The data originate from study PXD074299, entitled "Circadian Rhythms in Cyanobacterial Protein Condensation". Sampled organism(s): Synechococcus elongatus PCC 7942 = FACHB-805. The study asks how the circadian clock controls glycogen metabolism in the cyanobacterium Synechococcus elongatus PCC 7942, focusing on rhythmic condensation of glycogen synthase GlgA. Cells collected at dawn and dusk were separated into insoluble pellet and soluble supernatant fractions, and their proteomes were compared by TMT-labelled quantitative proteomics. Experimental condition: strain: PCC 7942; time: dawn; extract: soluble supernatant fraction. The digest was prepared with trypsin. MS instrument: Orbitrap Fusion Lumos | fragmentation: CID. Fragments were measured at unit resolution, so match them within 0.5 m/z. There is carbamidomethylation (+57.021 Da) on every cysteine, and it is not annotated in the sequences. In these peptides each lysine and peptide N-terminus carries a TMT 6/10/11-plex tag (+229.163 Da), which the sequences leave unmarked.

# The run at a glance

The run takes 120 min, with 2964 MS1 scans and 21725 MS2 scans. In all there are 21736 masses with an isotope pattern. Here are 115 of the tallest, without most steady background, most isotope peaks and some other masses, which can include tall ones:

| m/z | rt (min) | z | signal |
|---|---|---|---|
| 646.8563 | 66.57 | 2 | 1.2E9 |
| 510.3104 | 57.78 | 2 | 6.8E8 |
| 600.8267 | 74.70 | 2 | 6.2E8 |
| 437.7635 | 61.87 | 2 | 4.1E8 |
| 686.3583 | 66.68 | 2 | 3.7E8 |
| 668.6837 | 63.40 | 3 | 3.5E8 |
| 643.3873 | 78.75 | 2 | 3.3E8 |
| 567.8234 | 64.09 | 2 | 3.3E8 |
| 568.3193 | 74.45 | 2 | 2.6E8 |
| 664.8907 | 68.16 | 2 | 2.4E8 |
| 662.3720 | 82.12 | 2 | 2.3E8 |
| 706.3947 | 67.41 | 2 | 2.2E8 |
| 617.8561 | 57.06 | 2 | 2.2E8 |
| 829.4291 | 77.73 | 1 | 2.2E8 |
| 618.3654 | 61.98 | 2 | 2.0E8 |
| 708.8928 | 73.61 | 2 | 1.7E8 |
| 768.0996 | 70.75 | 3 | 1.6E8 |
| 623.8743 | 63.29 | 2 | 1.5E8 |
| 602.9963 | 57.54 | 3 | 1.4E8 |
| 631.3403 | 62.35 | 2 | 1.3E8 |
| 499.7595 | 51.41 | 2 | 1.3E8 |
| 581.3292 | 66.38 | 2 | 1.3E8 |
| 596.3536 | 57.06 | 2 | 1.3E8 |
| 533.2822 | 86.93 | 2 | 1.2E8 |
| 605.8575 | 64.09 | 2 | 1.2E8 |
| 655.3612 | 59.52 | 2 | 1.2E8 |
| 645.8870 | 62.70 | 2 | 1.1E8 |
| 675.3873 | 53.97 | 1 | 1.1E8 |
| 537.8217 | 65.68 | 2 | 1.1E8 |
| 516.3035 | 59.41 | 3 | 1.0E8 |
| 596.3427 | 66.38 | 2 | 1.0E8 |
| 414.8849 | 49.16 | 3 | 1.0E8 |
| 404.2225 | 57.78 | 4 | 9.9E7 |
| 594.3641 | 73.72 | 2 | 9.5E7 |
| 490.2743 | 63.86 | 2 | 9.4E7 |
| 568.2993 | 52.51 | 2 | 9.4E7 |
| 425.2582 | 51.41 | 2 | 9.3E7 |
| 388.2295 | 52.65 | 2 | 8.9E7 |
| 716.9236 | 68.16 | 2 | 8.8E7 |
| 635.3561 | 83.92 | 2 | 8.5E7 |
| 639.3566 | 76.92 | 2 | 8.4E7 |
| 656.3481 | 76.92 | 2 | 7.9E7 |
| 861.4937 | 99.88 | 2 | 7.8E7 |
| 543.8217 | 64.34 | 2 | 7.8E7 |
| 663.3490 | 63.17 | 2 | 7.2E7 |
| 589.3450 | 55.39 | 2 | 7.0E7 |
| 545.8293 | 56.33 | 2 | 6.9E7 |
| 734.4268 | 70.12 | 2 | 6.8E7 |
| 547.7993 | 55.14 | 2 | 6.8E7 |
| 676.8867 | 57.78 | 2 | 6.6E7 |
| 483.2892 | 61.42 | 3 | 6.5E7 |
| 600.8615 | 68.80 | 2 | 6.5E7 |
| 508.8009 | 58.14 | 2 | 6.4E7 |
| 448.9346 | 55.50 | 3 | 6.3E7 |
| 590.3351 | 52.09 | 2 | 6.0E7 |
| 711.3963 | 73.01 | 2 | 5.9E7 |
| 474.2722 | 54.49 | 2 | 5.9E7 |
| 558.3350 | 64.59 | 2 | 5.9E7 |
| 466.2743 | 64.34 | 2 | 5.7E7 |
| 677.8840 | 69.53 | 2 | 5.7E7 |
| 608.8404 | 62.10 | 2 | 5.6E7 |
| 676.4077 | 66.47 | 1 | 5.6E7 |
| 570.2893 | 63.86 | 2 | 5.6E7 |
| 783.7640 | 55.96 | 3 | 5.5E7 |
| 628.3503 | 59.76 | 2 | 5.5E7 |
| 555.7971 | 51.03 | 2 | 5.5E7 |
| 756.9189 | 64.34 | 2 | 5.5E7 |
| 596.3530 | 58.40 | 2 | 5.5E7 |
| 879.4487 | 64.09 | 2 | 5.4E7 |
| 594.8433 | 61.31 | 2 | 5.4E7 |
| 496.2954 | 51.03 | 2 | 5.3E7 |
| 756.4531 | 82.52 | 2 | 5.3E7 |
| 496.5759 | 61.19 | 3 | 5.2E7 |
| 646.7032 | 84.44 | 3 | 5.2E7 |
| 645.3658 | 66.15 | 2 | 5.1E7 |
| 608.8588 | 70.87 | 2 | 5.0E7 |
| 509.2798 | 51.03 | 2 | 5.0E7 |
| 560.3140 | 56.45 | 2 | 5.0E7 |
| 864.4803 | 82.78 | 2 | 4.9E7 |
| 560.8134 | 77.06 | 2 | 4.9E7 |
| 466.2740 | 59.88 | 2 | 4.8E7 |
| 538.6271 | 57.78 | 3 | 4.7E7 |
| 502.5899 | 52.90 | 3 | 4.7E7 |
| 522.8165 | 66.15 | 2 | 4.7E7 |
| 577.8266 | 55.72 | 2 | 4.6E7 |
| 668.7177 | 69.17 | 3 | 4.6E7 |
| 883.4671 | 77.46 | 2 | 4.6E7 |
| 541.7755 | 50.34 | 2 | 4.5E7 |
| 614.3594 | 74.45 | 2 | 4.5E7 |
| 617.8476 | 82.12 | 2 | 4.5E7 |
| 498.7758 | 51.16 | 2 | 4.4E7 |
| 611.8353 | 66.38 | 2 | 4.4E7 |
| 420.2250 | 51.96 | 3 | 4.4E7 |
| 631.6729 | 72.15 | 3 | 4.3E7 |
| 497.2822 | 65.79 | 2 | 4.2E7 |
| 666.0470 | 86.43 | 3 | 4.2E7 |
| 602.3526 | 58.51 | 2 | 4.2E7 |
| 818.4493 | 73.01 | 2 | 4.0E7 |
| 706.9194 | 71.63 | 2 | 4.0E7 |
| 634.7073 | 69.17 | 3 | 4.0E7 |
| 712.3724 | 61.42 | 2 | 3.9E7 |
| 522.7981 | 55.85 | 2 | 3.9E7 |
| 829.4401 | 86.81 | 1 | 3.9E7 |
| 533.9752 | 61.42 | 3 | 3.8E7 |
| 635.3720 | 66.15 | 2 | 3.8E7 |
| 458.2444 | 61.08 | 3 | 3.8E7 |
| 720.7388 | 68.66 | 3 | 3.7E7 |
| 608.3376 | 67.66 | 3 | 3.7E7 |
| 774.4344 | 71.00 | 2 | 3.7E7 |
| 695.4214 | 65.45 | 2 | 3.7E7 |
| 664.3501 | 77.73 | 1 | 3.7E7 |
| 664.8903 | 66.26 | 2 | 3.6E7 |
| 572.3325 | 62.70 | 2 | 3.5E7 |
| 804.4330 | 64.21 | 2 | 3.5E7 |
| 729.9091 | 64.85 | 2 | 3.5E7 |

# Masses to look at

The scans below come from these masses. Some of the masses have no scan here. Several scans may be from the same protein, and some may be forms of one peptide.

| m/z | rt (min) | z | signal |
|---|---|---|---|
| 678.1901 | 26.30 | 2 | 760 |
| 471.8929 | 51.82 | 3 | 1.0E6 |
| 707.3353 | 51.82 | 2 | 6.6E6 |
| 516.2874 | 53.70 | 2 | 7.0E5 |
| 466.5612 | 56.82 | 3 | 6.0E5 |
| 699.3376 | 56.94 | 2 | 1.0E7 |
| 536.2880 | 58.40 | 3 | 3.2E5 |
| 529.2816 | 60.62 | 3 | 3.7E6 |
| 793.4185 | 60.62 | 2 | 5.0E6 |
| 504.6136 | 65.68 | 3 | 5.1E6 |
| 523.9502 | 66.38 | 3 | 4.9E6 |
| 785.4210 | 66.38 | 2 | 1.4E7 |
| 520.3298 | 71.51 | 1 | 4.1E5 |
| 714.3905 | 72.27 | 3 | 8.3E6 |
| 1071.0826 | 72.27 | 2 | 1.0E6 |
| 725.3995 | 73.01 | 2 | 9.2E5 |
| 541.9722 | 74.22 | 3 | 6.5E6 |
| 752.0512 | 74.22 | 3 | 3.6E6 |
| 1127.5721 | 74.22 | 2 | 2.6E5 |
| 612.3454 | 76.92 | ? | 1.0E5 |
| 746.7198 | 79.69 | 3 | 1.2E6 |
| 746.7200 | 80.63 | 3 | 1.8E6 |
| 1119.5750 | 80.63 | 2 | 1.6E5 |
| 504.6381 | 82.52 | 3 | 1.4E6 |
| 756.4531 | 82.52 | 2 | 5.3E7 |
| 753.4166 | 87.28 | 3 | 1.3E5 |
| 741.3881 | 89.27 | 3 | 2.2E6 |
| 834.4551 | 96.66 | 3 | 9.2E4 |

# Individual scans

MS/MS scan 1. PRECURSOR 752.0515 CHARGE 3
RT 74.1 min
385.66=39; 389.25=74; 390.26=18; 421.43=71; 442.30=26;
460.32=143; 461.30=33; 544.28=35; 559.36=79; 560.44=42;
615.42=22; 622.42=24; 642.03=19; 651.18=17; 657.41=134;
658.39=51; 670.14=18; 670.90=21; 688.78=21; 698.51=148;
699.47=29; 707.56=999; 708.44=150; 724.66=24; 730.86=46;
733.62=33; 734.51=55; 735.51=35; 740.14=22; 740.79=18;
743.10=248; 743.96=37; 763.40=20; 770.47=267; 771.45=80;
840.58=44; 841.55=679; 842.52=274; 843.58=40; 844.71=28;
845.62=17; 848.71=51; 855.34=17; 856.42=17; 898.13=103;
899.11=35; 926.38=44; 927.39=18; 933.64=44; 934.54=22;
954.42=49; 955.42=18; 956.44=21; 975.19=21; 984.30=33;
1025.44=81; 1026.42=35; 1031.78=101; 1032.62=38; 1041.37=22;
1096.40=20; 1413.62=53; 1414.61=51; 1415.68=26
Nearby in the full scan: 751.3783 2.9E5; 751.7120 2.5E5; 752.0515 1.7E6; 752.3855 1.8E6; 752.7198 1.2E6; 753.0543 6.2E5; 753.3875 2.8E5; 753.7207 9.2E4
Peak annotations:
ion	m/z
y3	389.25
y3+i	390.26
y4-18	442.30
y4	460.32
y4+i	461.30
b4	544.28
y5	559.36
b5	657.41
b5+i	658.39
y13-18(2+)	698.51
y13(2+)	707.56
y14(2+)	743.10
b6	770.47
b6+i	771.45
b7	841.55
b7+i	842.52
b16(2+)	898.13
b17(2+)	933.64
y9	1025.44
y9+i	1026.42
b19-18(2+)	1031.78
y13	1413.62
y13+i	1414.61
Ranking:
#1 AGADIIAPSGM(ox)M(ox)DGFVATIR (prob. 98%)
Source protein: Delta-aminolevulinic acid dehydratase (hemB, P43087)

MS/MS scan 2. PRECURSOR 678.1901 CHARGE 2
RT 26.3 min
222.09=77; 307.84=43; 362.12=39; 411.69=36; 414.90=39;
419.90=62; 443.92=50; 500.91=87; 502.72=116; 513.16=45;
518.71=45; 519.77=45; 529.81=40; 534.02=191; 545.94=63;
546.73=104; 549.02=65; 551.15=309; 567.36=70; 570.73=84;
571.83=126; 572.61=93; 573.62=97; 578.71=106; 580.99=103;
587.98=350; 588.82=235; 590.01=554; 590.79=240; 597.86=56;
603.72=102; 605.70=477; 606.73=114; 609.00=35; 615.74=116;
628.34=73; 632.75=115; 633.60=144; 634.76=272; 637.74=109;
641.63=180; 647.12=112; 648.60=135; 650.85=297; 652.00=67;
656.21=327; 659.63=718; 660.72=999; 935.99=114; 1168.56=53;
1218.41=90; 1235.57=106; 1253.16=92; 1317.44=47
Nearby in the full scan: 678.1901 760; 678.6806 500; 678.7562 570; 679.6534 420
Peak annotations: nothing assigned
Ranking: not identified

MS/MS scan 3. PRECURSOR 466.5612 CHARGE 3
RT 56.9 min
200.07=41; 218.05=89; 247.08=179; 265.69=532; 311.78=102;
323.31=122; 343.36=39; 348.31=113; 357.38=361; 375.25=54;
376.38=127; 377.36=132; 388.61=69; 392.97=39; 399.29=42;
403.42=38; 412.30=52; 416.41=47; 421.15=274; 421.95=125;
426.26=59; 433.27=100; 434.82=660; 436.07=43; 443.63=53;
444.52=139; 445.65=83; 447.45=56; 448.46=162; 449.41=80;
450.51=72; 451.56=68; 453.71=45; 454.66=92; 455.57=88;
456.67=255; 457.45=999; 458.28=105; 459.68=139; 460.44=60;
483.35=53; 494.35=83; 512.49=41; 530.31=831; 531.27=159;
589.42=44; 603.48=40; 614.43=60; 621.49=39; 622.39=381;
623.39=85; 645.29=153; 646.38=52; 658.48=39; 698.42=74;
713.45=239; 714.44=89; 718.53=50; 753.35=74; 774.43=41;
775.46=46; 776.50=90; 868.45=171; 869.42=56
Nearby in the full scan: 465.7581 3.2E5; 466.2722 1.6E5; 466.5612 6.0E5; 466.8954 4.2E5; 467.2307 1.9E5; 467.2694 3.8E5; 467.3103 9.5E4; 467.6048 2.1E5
Peak annotations:
ion	m/z
y5(2+)	265.69
y6(2+)	323.31
y3	376.38
b4(2+)	377.36
y4	433.27
b5(2+)	434.82
b6(2+)	483.35
b2	494.35
y5	530.31
y5+i	531.27
b3	622.39
b3+i	623.39
y6	645.29
y6+i	646.38
b4	753.35
y7	776.50
b5	868.45
b5+i	869.42
Ranking:
#1 TYQMDPGNSR (prob. 99%)
Source protein: Delta-aminolevulinic acid dehydratase (hemB, P43087)

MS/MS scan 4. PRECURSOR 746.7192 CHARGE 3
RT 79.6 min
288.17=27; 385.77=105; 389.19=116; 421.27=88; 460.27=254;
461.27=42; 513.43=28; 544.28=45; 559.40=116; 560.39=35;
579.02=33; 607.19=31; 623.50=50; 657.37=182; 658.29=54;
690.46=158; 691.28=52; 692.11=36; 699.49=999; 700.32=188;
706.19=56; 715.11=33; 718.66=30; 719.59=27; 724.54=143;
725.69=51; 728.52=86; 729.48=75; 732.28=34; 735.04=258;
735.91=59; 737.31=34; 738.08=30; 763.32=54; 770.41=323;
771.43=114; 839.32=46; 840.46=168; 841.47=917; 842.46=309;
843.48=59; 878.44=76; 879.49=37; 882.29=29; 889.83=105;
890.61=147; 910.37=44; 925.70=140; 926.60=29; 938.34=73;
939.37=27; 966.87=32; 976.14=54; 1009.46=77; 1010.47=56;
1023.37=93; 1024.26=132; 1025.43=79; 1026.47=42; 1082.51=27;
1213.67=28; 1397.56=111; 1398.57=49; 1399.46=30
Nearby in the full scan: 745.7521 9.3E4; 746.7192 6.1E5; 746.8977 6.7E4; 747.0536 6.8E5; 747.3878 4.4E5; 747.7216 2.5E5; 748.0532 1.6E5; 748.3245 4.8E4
Against scan 1, the neutral mass is about 16.00 Da lighter. Recurring here: that scan's b4, b5, b6, b7, y3, y4 and y5. Moved by the same mass, divided by the ion's charge: that scan's b16(2+) to 889.83, b17(2+) to 925.70, y9 to 1009.46, y13 to 1397.56, y13(2+) to 699.49.
Peak annotations:
ion	m/z
y2	288.17
b6(2+)	385.77
y3	389.19
b7(2+)	421.27
y4	460.27
y4+i	461.27
b4	544.28
y5	559.40
y5+i	560.39
y11(2+)	607.19
b5	657.37
b5+i	658.29
y13-18(2+)	690.46
y13(2+)	699.49
y14(2+)	735.04
y7	763.32
b6	770.41
b6+i	771.43
b15(2+)	840.46
b7	841.47
b7+i	842.46
y8	878.44
y8+i	879.49
b16(2+)	889.83
b17(2+)	925.70
b18(2+)	976.14
y9	1009.46
y9+i	1010.47
b10	1082.51
y11	1213.67
y13	1397.56
y13+i	1398.57
Ranking:
#1 AGADIIAPSGM(ox)MDGFVATIR (prob. 80%)
#2 AGADIIAPSGMM(ox)DGFVATIR (prob. 20%)
Localization is not certain.
Source protein: Delta-aminolevulinic acid dehydratase (hemB, P43087)

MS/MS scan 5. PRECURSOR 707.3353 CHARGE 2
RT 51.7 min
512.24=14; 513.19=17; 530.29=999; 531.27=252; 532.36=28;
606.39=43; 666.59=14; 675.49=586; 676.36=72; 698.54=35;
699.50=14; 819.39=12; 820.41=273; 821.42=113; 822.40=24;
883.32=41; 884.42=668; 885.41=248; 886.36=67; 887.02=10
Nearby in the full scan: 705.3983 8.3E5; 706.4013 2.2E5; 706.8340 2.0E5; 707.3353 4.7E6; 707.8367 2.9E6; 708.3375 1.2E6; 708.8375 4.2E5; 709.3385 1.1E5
Peak annotations:
ion	m/z
y5	530.29
y5+i	531.27
precursor-18(2+)	698.54
b5	884.42
b5+i	885.41
Ranking:
#1 TYQM(ox)DPGNSR (prob. 60%)
Source protein: Delta-aminolevulinic acid dehydratase (hemB, P43087), if the peptide is right

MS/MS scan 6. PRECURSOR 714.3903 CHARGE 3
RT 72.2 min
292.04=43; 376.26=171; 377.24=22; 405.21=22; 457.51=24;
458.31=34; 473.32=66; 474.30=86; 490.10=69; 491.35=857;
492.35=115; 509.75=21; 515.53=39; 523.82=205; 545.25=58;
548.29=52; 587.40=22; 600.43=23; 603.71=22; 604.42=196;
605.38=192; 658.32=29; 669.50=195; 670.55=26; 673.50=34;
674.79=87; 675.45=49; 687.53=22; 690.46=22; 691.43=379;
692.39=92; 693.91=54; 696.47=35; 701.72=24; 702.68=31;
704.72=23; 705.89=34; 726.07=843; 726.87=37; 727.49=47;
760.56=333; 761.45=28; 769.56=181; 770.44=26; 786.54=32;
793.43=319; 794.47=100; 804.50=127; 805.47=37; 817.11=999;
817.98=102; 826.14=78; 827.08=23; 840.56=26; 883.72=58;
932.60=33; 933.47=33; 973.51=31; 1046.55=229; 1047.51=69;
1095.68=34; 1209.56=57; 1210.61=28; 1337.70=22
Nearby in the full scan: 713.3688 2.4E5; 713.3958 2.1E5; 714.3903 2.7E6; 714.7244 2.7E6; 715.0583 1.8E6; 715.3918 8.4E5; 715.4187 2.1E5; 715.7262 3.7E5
Peak annotations:
ion	m/z
y1	376.26
y1+i	377.24
b2	458.31
y2-18	473.32
b7(2+) or y2-17	474.30
y2	491.35
y2+i	492.35
b8(2+)	523.82
y7(2+)	548.29
y3-17	587.40
y3	604.42
b10(2+)	669.50
y4-18	673.50
y10(2+)	674.79
y4	691.43
y4+i	692.39
b11(2+)	726.07
b12-18(2+)	760.56
b12(2+)	769.56
y5-18	786.54
b5	793.43
b5+i	794.47
y5	804.50
y5+i	805.47
b13-18(2+)	817.11
b13(2+)	826.14
y6	932.60
b8	1046.55
b8+i	1047.51
y7	1095.68
b9	1209.56
b9+i	1210.61
b10	1337.70
Ranking:
#1 EVTSM(ox)PGVYQLSIDK (prob. 99%)
Source protein: Delta-aminolevulinic acid dehydratase (hemB, P43087)

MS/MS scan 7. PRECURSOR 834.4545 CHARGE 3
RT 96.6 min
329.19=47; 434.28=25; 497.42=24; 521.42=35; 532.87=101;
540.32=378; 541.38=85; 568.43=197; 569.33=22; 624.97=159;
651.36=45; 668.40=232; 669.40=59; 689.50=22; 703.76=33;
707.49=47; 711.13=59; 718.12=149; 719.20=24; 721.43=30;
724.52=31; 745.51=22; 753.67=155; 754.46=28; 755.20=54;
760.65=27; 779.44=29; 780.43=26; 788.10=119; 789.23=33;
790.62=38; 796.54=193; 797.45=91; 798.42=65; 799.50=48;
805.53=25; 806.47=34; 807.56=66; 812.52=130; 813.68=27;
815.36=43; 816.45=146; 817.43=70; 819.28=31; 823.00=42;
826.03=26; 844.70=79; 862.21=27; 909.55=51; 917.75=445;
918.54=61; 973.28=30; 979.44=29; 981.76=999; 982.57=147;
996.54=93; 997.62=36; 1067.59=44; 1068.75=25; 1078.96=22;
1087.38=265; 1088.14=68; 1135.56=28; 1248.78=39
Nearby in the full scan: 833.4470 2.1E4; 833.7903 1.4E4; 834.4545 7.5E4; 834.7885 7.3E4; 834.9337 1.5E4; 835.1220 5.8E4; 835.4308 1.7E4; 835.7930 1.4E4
Peak annotations:
ion	m/z
y3	329.19
b8(2+)	532.87
y5	540.32
y5+i	541.38
b9(2+)	568.43
b10(2+)	624.97
y6-17	651.36
y6	668.40
y6+i	669.40
b11(2+)	718.12
b12(2+)	753.67
y7-17	779.44
b13-18(2+)	788.10
y15(2+)	790.62
y7	796.54
y7+i	797.45
y8	909.55
b15(2+)	917.75
b16(2+)	981.76
y9	996.54
y9+i	997.62
y10	1067.59
y10+i	1068.75
b18(2+)	1087.38
b10	1248.78
Ranking:
#1 IHVDDIAAALWASLQQPNPGR (prob. 99%)
Source protein: NAD-dependent epimerase/dehydratase domain-containing protein (Synpcc7942_0222, Q31RR5)

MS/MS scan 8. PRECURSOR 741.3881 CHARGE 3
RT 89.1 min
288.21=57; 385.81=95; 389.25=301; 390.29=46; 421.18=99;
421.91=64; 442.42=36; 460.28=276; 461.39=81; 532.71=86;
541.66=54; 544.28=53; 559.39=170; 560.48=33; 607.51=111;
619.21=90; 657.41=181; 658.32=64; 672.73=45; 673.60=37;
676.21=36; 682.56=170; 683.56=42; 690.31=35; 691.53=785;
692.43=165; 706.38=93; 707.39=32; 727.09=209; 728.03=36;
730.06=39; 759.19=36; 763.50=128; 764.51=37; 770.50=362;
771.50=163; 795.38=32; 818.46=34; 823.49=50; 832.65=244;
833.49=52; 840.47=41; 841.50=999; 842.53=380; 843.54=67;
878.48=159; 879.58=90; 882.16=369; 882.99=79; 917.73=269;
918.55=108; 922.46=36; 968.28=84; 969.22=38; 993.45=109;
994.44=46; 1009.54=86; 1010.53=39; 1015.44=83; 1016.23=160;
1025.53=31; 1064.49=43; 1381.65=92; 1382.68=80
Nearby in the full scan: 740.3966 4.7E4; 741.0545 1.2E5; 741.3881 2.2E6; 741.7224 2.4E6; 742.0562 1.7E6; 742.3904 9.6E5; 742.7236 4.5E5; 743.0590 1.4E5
Compared with scan 1, this peptide measures about 31.99 Da lighter. The peaks in common include that scan's b4, b5, b6, b7, y3, y4 and y5. Shifted by that mass, divided by the ion's charge: scan 1's b16(2+) to 882.16, b17(2+) to 917.73, y13 to 1381.65, y13(2+) to 691.53, y14(2+) to 727.09.
Peak annotations:
ion	m/z
y2	288.21
b6(2+)	385.81
y3	389.25
y3+i	390.29
y4	460.28
y4+i	461.39
b10-18(2+)	532.71
b4	544.28
y5	559.39
y5+i	560.48
b11(2+)	607.51
b5	657.41
b5+i	658.32
y13-18(2+)	682.56
y13(2+)	691.53
y6	706.38
y6+i	707.39
y14(2+)	727.09
y7	763.50
y7+i	764.51
b6	770.50
b6+i	771.50
b15(2+)	832.65
b7	841.50
b7+i	842.53
y8	878.48
y8+i	879.58
b16(2+)	882.16
b17(2+)	917.73
b18(2+)	968.28
y9	1009.54
y9+i	1010.53
b19-18(2+)	1015.44
b9	1025.53
y13	1381.65
y13+i	1382.68
Ranking:
#1 AGADIIAPSGMMDGFVATIR (prob. 99%)
Source protein: Delta-aminolevulinic acid dehydratase (hemB, P43087)

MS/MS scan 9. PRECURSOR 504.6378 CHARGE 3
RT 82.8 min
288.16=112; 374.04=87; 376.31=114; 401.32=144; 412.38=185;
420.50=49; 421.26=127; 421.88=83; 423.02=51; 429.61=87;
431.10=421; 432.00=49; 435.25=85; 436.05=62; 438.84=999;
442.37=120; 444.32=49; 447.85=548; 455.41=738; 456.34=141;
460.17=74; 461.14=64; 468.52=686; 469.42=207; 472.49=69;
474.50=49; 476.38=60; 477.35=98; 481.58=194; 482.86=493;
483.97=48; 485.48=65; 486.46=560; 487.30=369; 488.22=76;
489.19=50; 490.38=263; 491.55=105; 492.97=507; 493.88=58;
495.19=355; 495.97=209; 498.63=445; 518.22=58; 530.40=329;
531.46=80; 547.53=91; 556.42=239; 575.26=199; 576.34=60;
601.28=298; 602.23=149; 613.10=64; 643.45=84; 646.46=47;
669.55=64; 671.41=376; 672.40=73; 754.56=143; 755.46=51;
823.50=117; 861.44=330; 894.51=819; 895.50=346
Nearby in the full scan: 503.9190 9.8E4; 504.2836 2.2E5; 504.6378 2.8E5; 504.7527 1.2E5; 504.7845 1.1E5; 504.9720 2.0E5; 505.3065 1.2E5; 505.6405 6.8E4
Peak annotations:
ion	m/z
y2	288.16
y3	401.32
y7(2+)	421.26
b6(2+)	435.25
b2	442.37
b7-18(2+)	482.86
precursor-18(3+)	498.63
y4	530.40
y4+i	531.46
b8-18(2+)	547.53
b3 or b8(2+)	556.42
b9(2+)	613.10
y5	643.45
b10(2+)	669.55
b4	671.41
b4+i	672.40
Ranking:
#1 VLNDPTLELLR (prob. 90%)
Source protein: Delta-aminolevulinic acid dehydratase (hemB, P43087)

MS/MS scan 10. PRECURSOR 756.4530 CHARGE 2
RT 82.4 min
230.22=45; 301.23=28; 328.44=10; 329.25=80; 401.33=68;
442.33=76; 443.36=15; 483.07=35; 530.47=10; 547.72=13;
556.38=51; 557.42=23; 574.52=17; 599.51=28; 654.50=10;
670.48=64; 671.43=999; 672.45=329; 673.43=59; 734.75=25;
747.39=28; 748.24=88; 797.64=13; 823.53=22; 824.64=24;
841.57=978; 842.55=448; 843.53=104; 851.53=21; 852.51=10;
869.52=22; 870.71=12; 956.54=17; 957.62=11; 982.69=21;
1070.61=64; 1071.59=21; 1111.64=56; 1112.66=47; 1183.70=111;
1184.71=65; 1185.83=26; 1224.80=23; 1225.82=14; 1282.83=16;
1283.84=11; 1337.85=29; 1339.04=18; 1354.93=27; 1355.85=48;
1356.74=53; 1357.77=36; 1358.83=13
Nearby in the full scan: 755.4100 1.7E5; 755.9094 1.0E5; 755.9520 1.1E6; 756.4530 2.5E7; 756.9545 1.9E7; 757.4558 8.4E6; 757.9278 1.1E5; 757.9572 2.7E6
Same neutral mass as scan 9, at another charge and at about the same time. Recurring here: scan 9's b2, b4 and y3.
Peak annotations:
ion	m/z
a1	301.23
b1	329.25
y3	401.33
b2	442.33
b2+i	443.36
b3	556.38
b3+i	557.42
b4	671.43
b4+i	672.45
precursor-18(2+)	747.39
precursor-17(2+)	748.24
y7-18	823.53
y7-17	824.64
y7	841.57
y7+i	842.55
b6-18	851.53
b6	869.52
b6+i	870.71
b7	982.69
y9	1070.61
y9+i	1071.59
b8	1111.64
b8+i	1112.66
y10	1183.70
y10+i	1184.71
b9	1224.80
b9+i	1225.82
b10	1337.85
b10+i	1339.04
Ranking:
#1 VLNDPTLELLR (prob. 99%)
Source protein: Delta-aminolevulinic acid dehydratase (hemB, P43087)

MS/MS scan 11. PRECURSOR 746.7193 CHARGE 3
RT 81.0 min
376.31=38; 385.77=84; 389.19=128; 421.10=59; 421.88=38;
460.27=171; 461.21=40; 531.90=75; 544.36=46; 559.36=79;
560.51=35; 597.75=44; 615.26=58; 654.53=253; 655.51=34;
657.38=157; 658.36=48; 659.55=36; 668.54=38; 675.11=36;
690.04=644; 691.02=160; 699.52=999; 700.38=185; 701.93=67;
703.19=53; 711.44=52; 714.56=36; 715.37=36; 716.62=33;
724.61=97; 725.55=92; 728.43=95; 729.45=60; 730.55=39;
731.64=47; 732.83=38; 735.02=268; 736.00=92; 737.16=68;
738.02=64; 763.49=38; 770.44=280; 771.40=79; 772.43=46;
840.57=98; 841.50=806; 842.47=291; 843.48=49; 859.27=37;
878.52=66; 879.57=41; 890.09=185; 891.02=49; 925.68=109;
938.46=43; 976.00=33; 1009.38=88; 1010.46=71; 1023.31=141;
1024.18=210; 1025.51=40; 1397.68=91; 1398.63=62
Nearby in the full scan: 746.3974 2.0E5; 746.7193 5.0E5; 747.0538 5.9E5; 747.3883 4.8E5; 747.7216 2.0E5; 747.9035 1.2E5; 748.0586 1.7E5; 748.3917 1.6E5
Relative to scan 1, this peptide measures about 16.00 Da lighter. The peaks in common include that scan's b4, b5, b6, b7, y3, y4 and y5. Moved by the same mass, divided by the ion's charge: scan 1's b16(2+) to 890.09, b17(2+) to 925.68, y9 to 1009.38, y13 to 1397.68, y13(2+) to 699.52.
Peak annotations:
ion	m/z
b6(2+)	385.77
y3	389.19
y4	460.27
y4+i	461.21
b4	544.36
y5	559.36
y5+i	560.51
b11(2+)	615.26
b5	657.38
b5+i	658.36
y13(2+)	699.52
y14(2+)	735.02
y7	763.49
b6	770.44
b6+i	771.40
b15(2+)	840.57
b7	841.50
b7+i	842.47
y8	878.52
y8+i	879.57
b16(2+)	890.09
b17(2+)	925.68
b8	938.46
b18(2+)	976.00
y9	1009.38
y9+i	1010.46
b9	1025.51
y13	1397.68
y13+i	1398.63
Ranking:
#1 AGADIIAPSGM(ox)MDGFVATIR (prob. 90%)
#2 AGADIIAPSGMM(ox)DGFVATIR (prob. 5%)
Localization is not certain.
Source protein: Delta-aminolevulinic acid dehydratase (hemB, P43087)

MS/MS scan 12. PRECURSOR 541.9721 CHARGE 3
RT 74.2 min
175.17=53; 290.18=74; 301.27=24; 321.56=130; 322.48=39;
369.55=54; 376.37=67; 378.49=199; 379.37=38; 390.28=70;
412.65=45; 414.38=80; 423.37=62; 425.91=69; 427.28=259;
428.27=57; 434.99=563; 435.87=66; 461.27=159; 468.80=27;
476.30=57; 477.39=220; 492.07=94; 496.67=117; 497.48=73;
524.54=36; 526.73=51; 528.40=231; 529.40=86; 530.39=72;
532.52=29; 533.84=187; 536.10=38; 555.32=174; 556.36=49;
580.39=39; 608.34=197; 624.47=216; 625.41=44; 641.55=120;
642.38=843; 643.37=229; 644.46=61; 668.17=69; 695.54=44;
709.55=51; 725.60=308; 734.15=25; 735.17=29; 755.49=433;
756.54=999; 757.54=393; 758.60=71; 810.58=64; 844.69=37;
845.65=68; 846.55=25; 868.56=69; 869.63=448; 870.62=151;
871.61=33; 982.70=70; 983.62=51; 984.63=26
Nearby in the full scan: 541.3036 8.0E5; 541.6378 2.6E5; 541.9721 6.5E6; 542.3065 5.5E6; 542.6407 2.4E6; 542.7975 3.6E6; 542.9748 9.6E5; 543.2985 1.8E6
Peak annotations:
ion	m/z
y1	175.17
y2	290.18
b1	301.27
b4(2+) or y5(2+)	321.56
y6(2+)	378.49
b2	414.38
y3	427.28
y3+i	428.27
y7(2+)	434.99
b7(2+)	492.07
b3	528.40
b3+i	529.40
y4	555.32
y4+i	556.36
b4-17	624.47
b4	641.55
y5	642.38
y5+i	643.37
b11(2+)	725.60
y6	755.49
b5	756.54
b5+i	757.54
y7	868.56
b6	869.63
b6+i	870.62
b7	982.70
Ranking:
#1 ALNLDILSQHDR (prob. 99%)
Source protein: Catalase-peroxidase (katG, Q31MN3)

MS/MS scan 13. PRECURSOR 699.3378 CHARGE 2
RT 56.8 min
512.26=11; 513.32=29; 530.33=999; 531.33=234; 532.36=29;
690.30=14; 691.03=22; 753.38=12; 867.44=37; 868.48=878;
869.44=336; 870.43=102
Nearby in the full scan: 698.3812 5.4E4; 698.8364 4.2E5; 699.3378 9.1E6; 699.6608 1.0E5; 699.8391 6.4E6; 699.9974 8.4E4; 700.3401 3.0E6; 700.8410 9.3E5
Same neutral mass as scan 3, at another charge and at about the same time. Shared peaks include scan 3's b4, b5 and y5.
Peak annotations:
ion	m/z
y5-18	512.26
y5-17	513.32
y5	530.33
y5+i	531.33
b4	753.38
b5	868.48
b5+i	869.44
Ranking:
#1 TYQMDPGNSR (prob. 60%)
Source protein: Delta-aminolevulinic acid dehydratase (hemB, P43087), if the peptide is right

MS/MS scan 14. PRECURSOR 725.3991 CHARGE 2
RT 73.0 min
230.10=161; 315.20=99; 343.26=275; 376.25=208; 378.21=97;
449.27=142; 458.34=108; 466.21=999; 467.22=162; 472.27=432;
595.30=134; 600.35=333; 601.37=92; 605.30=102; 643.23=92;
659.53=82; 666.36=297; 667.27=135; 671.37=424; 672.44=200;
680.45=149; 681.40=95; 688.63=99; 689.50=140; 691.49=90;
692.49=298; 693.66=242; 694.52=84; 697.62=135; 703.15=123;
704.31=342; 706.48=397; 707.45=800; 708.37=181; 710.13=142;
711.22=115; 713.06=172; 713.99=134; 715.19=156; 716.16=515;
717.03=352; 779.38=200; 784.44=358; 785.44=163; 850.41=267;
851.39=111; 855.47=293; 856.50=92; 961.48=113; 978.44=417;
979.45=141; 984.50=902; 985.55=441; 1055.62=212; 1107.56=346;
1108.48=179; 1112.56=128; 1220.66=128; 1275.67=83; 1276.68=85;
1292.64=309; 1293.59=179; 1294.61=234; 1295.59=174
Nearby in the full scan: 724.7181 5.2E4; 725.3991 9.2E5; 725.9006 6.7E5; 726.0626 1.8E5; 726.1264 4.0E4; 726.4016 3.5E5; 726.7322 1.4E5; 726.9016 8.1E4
Peak annotations:
ion	m/z
a1	315.20
b1	343.26
y4	466.21
y4+i	467.22
b2	472.27
y5	595.30
b3	600.35
b3+i	601.37
y6	666.36
y6+i	667.27
b4	671.37
b4+i	672.44
precursor-18(2+)	716.16
y7	779.38
b5	784.44
b5+i	785.44
y8	850.41
y8+i	851.39
b6	855.47
b6+i	856.50
y9-17	961.48
y9	978.44
y9+i	979.45
b7	984.50
b7+i	985.55
b8	1055.62
y10	1107.56
y10+i	1108.48
b9	1112.56
b10	1275.67
Ranking:
#1 LEQAIAEAGYR (prob. 99%)
Source protein: N-acetyltransferase-like (Synpcc7942_0913, Q31PS6)

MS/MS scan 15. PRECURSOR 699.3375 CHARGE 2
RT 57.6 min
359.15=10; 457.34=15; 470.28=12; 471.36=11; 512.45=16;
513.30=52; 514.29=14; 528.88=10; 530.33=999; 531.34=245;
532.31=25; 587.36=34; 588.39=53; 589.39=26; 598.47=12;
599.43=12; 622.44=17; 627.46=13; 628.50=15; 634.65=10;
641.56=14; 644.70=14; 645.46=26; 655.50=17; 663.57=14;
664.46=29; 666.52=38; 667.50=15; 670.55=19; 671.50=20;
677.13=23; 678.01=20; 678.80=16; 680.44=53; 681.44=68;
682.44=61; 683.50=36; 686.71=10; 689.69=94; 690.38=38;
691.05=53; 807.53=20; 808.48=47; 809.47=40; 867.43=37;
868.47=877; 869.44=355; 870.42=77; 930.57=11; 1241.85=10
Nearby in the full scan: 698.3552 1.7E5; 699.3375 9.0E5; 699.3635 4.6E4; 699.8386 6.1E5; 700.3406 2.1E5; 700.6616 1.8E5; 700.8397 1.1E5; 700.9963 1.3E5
Same neutral mass as scan 3, in a different charge state. Recurring here: that scan's b5, y5 and y6.
Peak annotations:
ion	m/z
y5-17	513.30
y5-17+i	514.29
y5	530.33
y5+i	531.34
y6	645.46
precursor-18(2+)	690.38
b5	868.47
b5+i	869.44
Ranking:
#1 TYQMDPGNSR (prob. 90%)
Source protein: Delta-aminolevulinic acid dehydratase (hemB, P43087)

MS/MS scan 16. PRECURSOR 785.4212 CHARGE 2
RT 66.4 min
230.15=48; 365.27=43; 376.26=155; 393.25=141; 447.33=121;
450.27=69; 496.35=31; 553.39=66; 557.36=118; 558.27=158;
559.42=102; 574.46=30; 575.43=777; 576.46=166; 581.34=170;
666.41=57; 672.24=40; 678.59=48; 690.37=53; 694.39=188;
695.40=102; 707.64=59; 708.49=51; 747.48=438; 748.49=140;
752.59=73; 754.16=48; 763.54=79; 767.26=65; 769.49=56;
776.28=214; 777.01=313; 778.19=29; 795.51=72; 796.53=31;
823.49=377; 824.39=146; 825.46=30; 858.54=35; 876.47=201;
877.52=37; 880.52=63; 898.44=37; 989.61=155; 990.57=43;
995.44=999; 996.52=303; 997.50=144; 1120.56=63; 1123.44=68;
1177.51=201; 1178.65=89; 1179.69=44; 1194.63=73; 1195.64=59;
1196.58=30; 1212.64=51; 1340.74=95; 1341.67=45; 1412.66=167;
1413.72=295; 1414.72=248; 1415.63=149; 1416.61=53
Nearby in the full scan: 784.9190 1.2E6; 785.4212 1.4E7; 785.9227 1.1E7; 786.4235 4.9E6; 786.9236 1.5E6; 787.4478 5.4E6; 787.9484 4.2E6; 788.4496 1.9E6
Peak annotations:
ion	m/z
a1	365.27
y1	376.26
b1	393.25
y2	447.33
b2	450.27
a3	553.39
y3-18	557.36
y3-17	558.27
y3	575.43
y3+i	576.46
b3	581.34
a4	666.41
y4	690.37
b4	694.39
b4+i	695.40
y5	747.48
y5+i	748.49
precursor-18(2+)	776.28
a5	795.51
b5	823.49
b5+i	824.39
y6-18	858.54
y6	876.47
y6+i	877.52
b6	880.52
y7	989.61
y7+i	990.57
b7	995.44
b7+i	996.52
y8	1120.56
b8	1123.44
b9-17 or y9	1177.51
b9	1194.63
b9+i	1195.64
Ranking:
#1 YGMLEGDQAK (prob. 99%)
Source protein: Large ribosomal subunit protein bL31 (rpmE, Q31L35)

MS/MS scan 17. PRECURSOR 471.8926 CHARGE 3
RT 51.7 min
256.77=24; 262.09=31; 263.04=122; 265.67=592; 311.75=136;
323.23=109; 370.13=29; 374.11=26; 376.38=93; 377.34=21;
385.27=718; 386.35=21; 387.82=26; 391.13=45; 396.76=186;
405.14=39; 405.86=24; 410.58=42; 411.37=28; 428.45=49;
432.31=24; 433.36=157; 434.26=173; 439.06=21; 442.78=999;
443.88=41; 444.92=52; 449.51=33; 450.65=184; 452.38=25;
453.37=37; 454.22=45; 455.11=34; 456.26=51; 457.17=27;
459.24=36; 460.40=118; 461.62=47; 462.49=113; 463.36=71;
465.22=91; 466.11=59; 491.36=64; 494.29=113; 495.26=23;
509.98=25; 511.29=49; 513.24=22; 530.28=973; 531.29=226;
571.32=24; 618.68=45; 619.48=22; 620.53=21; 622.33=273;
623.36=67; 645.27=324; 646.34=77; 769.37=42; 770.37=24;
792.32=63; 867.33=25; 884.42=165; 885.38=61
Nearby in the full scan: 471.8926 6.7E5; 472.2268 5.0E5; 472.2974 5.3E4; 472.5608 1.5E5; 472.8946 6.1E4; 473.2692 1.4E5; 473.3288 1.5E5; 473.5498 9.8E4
Compared with scan 3, the neutral mass is about 15.99 Da heavier. The peaks in common include that scan's b2, b3, y4, y5, y5(2+), y6 and y6(2+). Moved by the same mass, divided by the ion's charge: scan 3's b4 to 769.37, b4(2+) to 385.27, b5 to 884.42, b5(2+) to 442.78, y7 to 792.32.
Peak annotations:
ion	m/z
y2	262.09
y5(2+)	265.67
b3(2+)	311.75
y6(2+)	323.23
y3 or b4-18(2+)	376.38
b4(2+)	385.27
y7(2+)	396.76
y4	433.36
b5(2+)	442.78
b2	494.29
b2+i	495.26
y5	530.28
y5+i	531.29
b3	622.33
b3+i	623.36
y6	645.27
y6+i	646.34
b4	769.37
b4+i	770.37
y7	792.32
b5	884.42
b5+i	885.38
Ranking:
#1 TYQM(ox)DPGNSR (prob. 99%)
Source protein: Delta-aminolevulinic acid dehydratase (hemB, P43087)

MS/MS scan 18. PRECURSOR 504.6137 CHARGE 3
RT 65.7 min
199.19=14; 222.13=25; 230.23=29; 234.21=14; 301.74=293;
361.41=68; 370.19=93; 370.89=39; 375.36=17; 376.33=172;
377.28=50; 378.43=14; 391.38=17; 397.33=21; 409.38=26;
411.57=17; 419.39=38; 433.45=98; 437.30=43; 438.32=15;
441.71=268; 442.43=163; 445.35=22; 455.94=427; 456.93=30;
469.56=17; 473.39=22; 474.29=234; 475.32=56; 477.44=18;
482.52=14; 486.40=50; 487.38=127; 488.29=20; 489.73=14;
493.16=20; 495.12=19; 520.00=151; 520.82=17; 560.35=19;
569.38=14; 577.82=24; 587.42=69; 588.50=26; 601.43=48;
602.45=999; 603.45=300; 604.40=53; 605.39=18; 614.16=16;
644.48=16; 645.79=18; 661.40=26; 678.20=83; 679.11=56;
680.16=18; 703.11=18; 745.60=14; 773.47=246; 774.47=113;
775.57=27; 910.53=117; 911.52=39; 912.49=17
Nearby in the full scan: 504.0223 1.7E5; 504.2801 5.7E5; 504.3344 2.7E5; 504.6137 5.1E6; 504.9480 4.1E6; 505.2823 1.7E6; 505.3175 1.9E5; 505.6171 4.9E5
Peak annotations:
ion	m/z
y3(2+)	301.74
y4-18(2+)	361.41
y4(2+)	370.19
y1	376.33
y1+i	377.28
b5(2+)	455.94
b2	474.29
b2+i	475.32
y2-18	487.38
y2-18+i	488.29
y6(2+)	520.00
b3	587.42
b3+i	588.50
y3	602.45
y3+i	603.45
b4	773.47
b4+i	774.47
b5	910.53
b5+i	911.52
Ranking:
#1 EDIWHPEK (prob. 99%)
Source protein: Catalase-peroxidase (katG, Q31MN3)

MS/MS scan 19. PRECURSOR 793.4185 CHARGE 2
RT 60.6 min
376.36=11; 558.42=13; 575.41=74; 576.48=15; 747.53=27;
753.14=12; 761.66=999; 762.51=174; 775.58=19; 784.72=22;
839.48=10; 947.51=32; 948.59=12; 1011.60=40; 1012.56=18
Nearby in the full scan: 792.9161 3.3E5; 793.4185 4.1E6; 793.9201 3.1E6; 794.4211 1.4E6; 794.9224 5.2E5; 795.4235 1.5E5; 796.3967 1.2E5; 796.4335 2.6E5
Against scan 16, this peptide measures about 15.99 Da heavier. The peaks in common include that scan's y1, y3 and y5. Shifted by that mass: scan 16's b5 to 839.48, b7 to 1011.60.
Peak annotations:
ion	m/z
y1	376.36
y3-17	558.42
y3	575.41
y3+i	576.48
y5	747.53
precursor-18(2+)	784.72
b5	839.48
b7	1011.60
b7+i	1012.56
Ranking:
#1 YGM(ox)LEGDQAK (prob. 90%)
Source protein: Large ribosomal subunit protein bL31 (rpmE, Q31L35)

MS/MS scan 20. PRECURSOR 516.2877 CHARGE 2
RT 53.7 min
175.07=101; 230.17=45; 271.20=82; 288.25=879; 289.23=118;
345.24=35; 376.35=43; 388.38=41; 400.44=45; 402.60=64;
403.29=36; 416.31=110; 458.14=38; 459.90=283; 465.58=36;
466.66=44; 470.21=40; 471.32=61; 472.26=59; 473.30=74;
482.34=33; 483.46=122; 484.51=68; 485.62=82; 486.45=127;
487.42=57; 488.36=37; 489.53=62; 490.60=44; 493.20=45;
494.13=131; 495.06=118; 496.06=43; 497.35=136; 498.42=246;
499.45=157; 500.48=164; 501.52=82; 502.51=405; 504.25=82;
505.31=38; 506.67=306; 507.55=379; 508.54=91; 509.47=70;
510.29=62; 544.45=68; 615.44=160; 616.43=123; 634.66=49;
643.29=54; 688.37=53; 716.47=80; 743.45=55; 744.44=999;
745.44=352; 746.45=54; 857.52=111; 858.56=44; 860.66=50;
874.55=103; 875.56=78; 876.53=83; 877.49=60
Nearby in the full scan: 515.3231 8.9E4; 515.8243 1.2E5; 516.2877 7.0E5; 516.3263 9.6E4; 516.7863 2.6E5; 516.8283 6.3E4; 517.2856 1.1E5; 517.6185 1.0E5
Peak annotations:
ion	m/z
y1	175.07
y2-17 or y5-18(2+)	271.20
y2	288.25
a2	388.38
b2	416.31
y4-17	471.32
b3	473.30
precursor-18(2+)	507.55
b4	544.45
b5	615.44
y6	616.43
a6	716.47
b6	744.44
y7	745.44
y7+i	746.45
b7	857.52
b7+i	858.56
Ranking:
#1 GEGAAEIR (prob. 99%)
Source protein: N-acetyltransferase-like (Synpcc7942_0913, Q31PS6)

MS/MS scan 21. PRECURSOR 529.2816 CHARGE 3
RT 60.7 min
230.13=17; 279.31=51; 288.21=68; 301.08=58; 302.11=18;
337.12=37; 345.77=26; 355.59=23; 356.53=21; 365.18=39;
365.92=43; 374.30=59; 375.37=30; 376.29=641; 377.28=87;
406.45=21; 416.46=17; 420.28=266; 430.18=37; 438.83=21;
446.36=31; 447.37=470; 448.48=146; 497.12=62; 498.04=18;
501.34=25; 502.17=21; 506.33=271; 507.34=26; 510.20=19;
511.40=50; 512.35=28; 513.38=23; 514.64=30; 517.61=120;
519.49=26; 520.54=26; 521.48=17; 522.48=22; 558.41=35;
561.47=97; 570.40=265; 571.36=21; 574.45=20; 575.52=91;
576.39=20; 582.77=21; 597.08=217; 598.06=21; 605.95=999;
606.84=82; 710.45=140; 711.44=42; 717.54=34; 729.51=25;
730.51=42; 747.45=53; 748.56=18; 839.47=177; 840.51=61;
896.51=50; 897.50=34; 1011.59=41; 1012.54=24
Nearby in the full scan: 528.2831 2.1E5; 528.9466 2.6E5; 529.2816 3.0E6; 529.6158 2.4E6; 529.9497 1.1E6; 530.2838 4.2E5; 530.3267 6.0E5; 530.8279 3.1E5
The same neutral mass as scan 19, in a different charge state and at about the same time. Recurring here: scan 19's b5, b7, y1, y3 and y5.
Peak annotations:
ion	m/z
y3(2+)	288.21
y4(2+)	345.77
y5(2+)	374.30
y1	376.29
y1+i	377.28
b5(2+)	420.28
y6(2+)	438.83
y2	447.37
y2+i	448.48
b7(2+)	506.33
y3-17	558.41
b8-18(2+)	561.47
b8(2+)	570.40
y3	575.52
y3+i	576.39
b9-18(2+) or y9(2+)	597.08
b9(2+)	605.95
b4	710.45
b4+i	711.44
y5	747.45
y5+i	748.56
b5	839.47
b5+i	840.51
b6	896.51
b6+i	897.50
b7	1011.59
b7+i	1012.54
Ranking:
#1 YGM(ox)LEGDQAK (prob. 99%)
Source protein: Large ribosomal subunit protein bL31 (rpmE, Q31L35)

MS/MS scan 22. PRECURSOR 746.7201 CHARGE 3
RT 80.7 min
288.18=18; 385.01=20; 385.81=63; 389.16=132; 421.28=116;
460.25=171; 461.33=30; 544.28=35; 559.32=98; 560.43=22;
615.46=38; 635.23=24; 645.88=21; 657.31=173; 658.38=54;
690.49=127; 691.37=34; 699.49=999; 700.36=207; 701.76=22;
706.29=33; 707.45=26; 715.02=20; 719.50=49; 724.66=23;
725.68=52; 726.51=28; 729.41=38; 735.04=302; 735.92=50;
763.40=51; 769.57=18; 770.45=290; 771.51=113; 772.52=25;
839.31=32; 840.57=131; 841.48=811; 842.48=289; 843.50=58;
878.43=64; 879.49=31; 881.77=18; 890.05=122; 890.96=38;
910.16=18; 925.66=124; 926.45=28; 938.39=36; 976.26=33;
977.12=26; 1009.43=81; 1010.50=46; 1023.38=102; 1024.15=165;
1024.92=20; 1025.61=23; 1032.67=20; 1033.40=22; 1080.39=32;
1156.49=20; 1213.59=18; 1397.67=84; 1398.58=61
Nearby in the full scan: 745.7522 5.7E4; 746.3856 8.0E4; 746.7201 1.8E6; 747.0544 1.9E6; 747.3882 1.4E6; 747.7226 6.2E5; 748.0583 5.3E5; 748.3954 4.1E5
The same precursor as scan 11 and at about the same time. Recurring here: scan 11's y4, y5, y7, y8, y9, y13, y13(2+) and y14(2+).
Peak annotations:
ion	m/z
y2	288.18
y3	389.16
b7(2+)	421.28
y4	460.25
y4+i	461.33
b4	544.28
y5	559.32
y5+i	560.43
b11(2+)	615.46
b5	657.31
b5+i	658.38
y13-18(2+)	690.49
y13(2+)	699.49
y6	706.29
b13-18(2+)	729.41
y14(2+)	735.04
y7	763.40
b6	770.45
b6+i	771.51
b15(2+)	840.57
b7	841.48
b7+i	842.48
y8	878.43
y8+i	879.49
b16(2+)	890.05
b17(2+)	925.66
b8	938.39
y9	1009.43
y9+i	1010.50
b19-18(2+)	1023.38
b9	1025.61
y10	1156.49
y11	1213.59
y13	1397.67
y13+i	1398.58
Ranking:
#1 AGADIIAPSGM(ox)MDGFVATIR (prob. 95%)
Source protein: Delta-aminolevulinic acid dehydratase (hemB, P43087)

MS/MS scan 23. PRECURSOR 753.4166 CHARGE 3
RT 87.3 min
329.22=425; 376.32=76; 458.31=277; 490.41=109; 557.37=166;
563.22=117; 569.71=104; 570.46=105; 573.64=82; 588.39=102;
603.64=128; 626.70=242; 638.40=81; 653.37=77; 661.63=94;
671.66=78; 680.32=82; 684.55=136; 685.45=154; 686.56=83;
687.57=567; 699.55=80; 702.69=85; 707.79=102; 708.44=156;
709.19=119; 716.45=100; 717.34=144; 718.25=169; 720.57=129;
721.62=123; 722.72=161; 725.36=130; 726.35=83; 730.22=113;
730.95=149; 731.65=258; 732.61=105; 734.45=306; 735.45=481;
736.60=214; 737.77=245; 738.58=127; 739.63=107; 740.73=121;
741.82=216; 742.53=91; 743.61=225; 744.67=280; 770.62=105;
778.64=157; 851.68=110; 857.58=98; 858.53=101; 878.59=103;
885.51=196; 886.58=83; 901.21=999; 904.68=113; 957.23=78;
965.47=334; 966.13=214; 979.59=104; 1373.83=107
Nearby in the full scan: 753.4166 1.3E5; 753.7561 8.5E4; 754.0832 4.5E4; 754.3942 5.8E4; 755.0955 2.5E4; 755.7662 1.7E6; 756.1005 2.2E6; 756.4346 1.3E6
Peak annotations:
ion	m/z
y3	329.22
y4	458.31
y5	557.37
y6	685.45
y6+i	686.56
b10(2+)	687.57
b11(2+)	730.95
b12-18(2+)	778.64
b13(2+)	851.68
y8	885.51
b14(2+)	901.21
b6	904.68
y17(2+) or b15(2+)	965.47
b10	1373.83
Ranking:
#1 VQTFQALENISLQVEPGR (prob. 90%)
Source protein: ATPase (Synpcc7942_1244, Q31NU5)

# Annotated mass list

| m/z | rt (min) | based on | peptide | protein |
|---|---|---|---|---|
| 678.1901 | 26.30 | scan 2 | unknown | - |
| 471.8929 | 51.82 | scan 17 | TYQM(ox)DPGNSR | hemB |
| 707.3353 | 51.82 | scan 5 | TYQM(ox)DPGNSR (uncertain) | hemB, if the peptide is right |
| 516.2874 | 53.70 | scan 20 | GEGAAEIR | N-acetyltransferase-like (Q31PS6) |
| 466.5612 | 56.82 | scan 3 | TYQMDPGNSR | hemB |
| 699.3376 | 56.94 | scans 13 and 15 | TYQMDPGNSR | hemB |
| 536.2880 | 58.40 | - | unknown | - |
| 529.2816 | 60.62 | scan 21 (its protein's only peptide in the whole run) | YGM(ox)LEGDQAK | rpmE (rests on one peptide) |
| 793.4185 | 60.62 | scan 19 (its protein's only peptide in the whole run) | YGM(ox)LEGDQAK | rpmE (rests on one peptide) |
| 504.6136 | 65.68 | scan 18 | EDIWHPEK | katG |
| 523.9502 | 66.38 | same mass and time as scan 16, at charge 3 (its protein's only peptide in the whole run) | YGMLEGDQAK | rpmE (rests on one peptide) |
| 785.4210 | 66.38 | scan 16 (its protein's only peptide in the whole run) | YGMLEGDQAK | rpmE (rests on one peptide) |
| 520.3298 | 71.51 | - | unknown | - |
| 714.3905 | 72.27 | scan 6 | EVTSM(ox)PGVYQLSIDK | hemB |
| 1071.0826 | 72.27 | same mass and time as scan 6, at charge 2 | EVTSM(ox)PGVYQLSIDK | hemB |
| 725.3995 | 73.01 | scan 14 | LEQAIAEAGYR | N-acetyltransferase-like (Q31PS6) |
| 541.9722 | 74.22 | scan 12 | ALNLDILSQHDR | katG |
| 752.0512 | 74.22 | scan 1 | AGADIIAPSGM(ox)M(ox)DGFVATIR | hemB |
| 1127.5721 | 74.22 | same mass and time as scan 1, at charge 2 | AGADIIAPSGM(ox)M(ox)DGFVATIR | hemB |
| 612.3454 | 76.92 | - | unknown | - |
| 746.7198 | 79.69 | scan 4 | AGADIIAPSGM(ox)MDGFVATIR (site uncertain) | hemB |
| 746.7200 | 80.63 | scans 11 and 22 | AGADIIAPSGM(ox)MDGFVATIR | hemB |
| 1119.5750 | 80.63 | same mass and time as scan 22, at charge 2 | AGADIIAPSGM(ox)MDGFVATIR | hemB |
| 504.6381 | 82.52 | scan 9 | VLNDPTLELLR | hemB |
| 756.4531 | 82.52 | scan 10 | VLNDPTLELLR | hemB |
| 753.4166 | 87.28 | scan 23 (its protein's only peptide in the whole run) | VQTFQALENISLQVEPGR | ATPase (Q31NU5) (rests on one peptide) |
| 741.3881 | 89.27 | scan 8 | AGADIIAPSGMMDGFVATIR | hemB |
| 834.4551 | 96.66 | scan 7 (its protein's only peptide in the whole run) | IHVDDIAAALWASLQQPNPGR | NAD-dependent epimerase/dehydratase domain-containing protein (Q31RR5) (rests on one peptide) |

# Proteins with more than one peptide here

- Scans 1, 3, 4, 6, 8, 9, 10, 11, 15, 17 and 22: 4 peptides of Delta-aminolevulinic acid dehydratase (hemB, P43087). These scans cover residues 45-59, 141-151, 160-179 and 222-231 of its 326 residues. Scans 5 and 13 may belong here too.
- Scans 12 and 18: 2 peptides of Catalase-peroxidase (katG, Q31MN3). These scans cover residues 29-40 and 175-182 of its 720 residues.
- Scans 14 and 20: 2 peptides of N-acetyltransferase-like (Synpcc7942_0913, Q31PS6). These scans cover residues 83-90 and 111-121 of its 164 residues.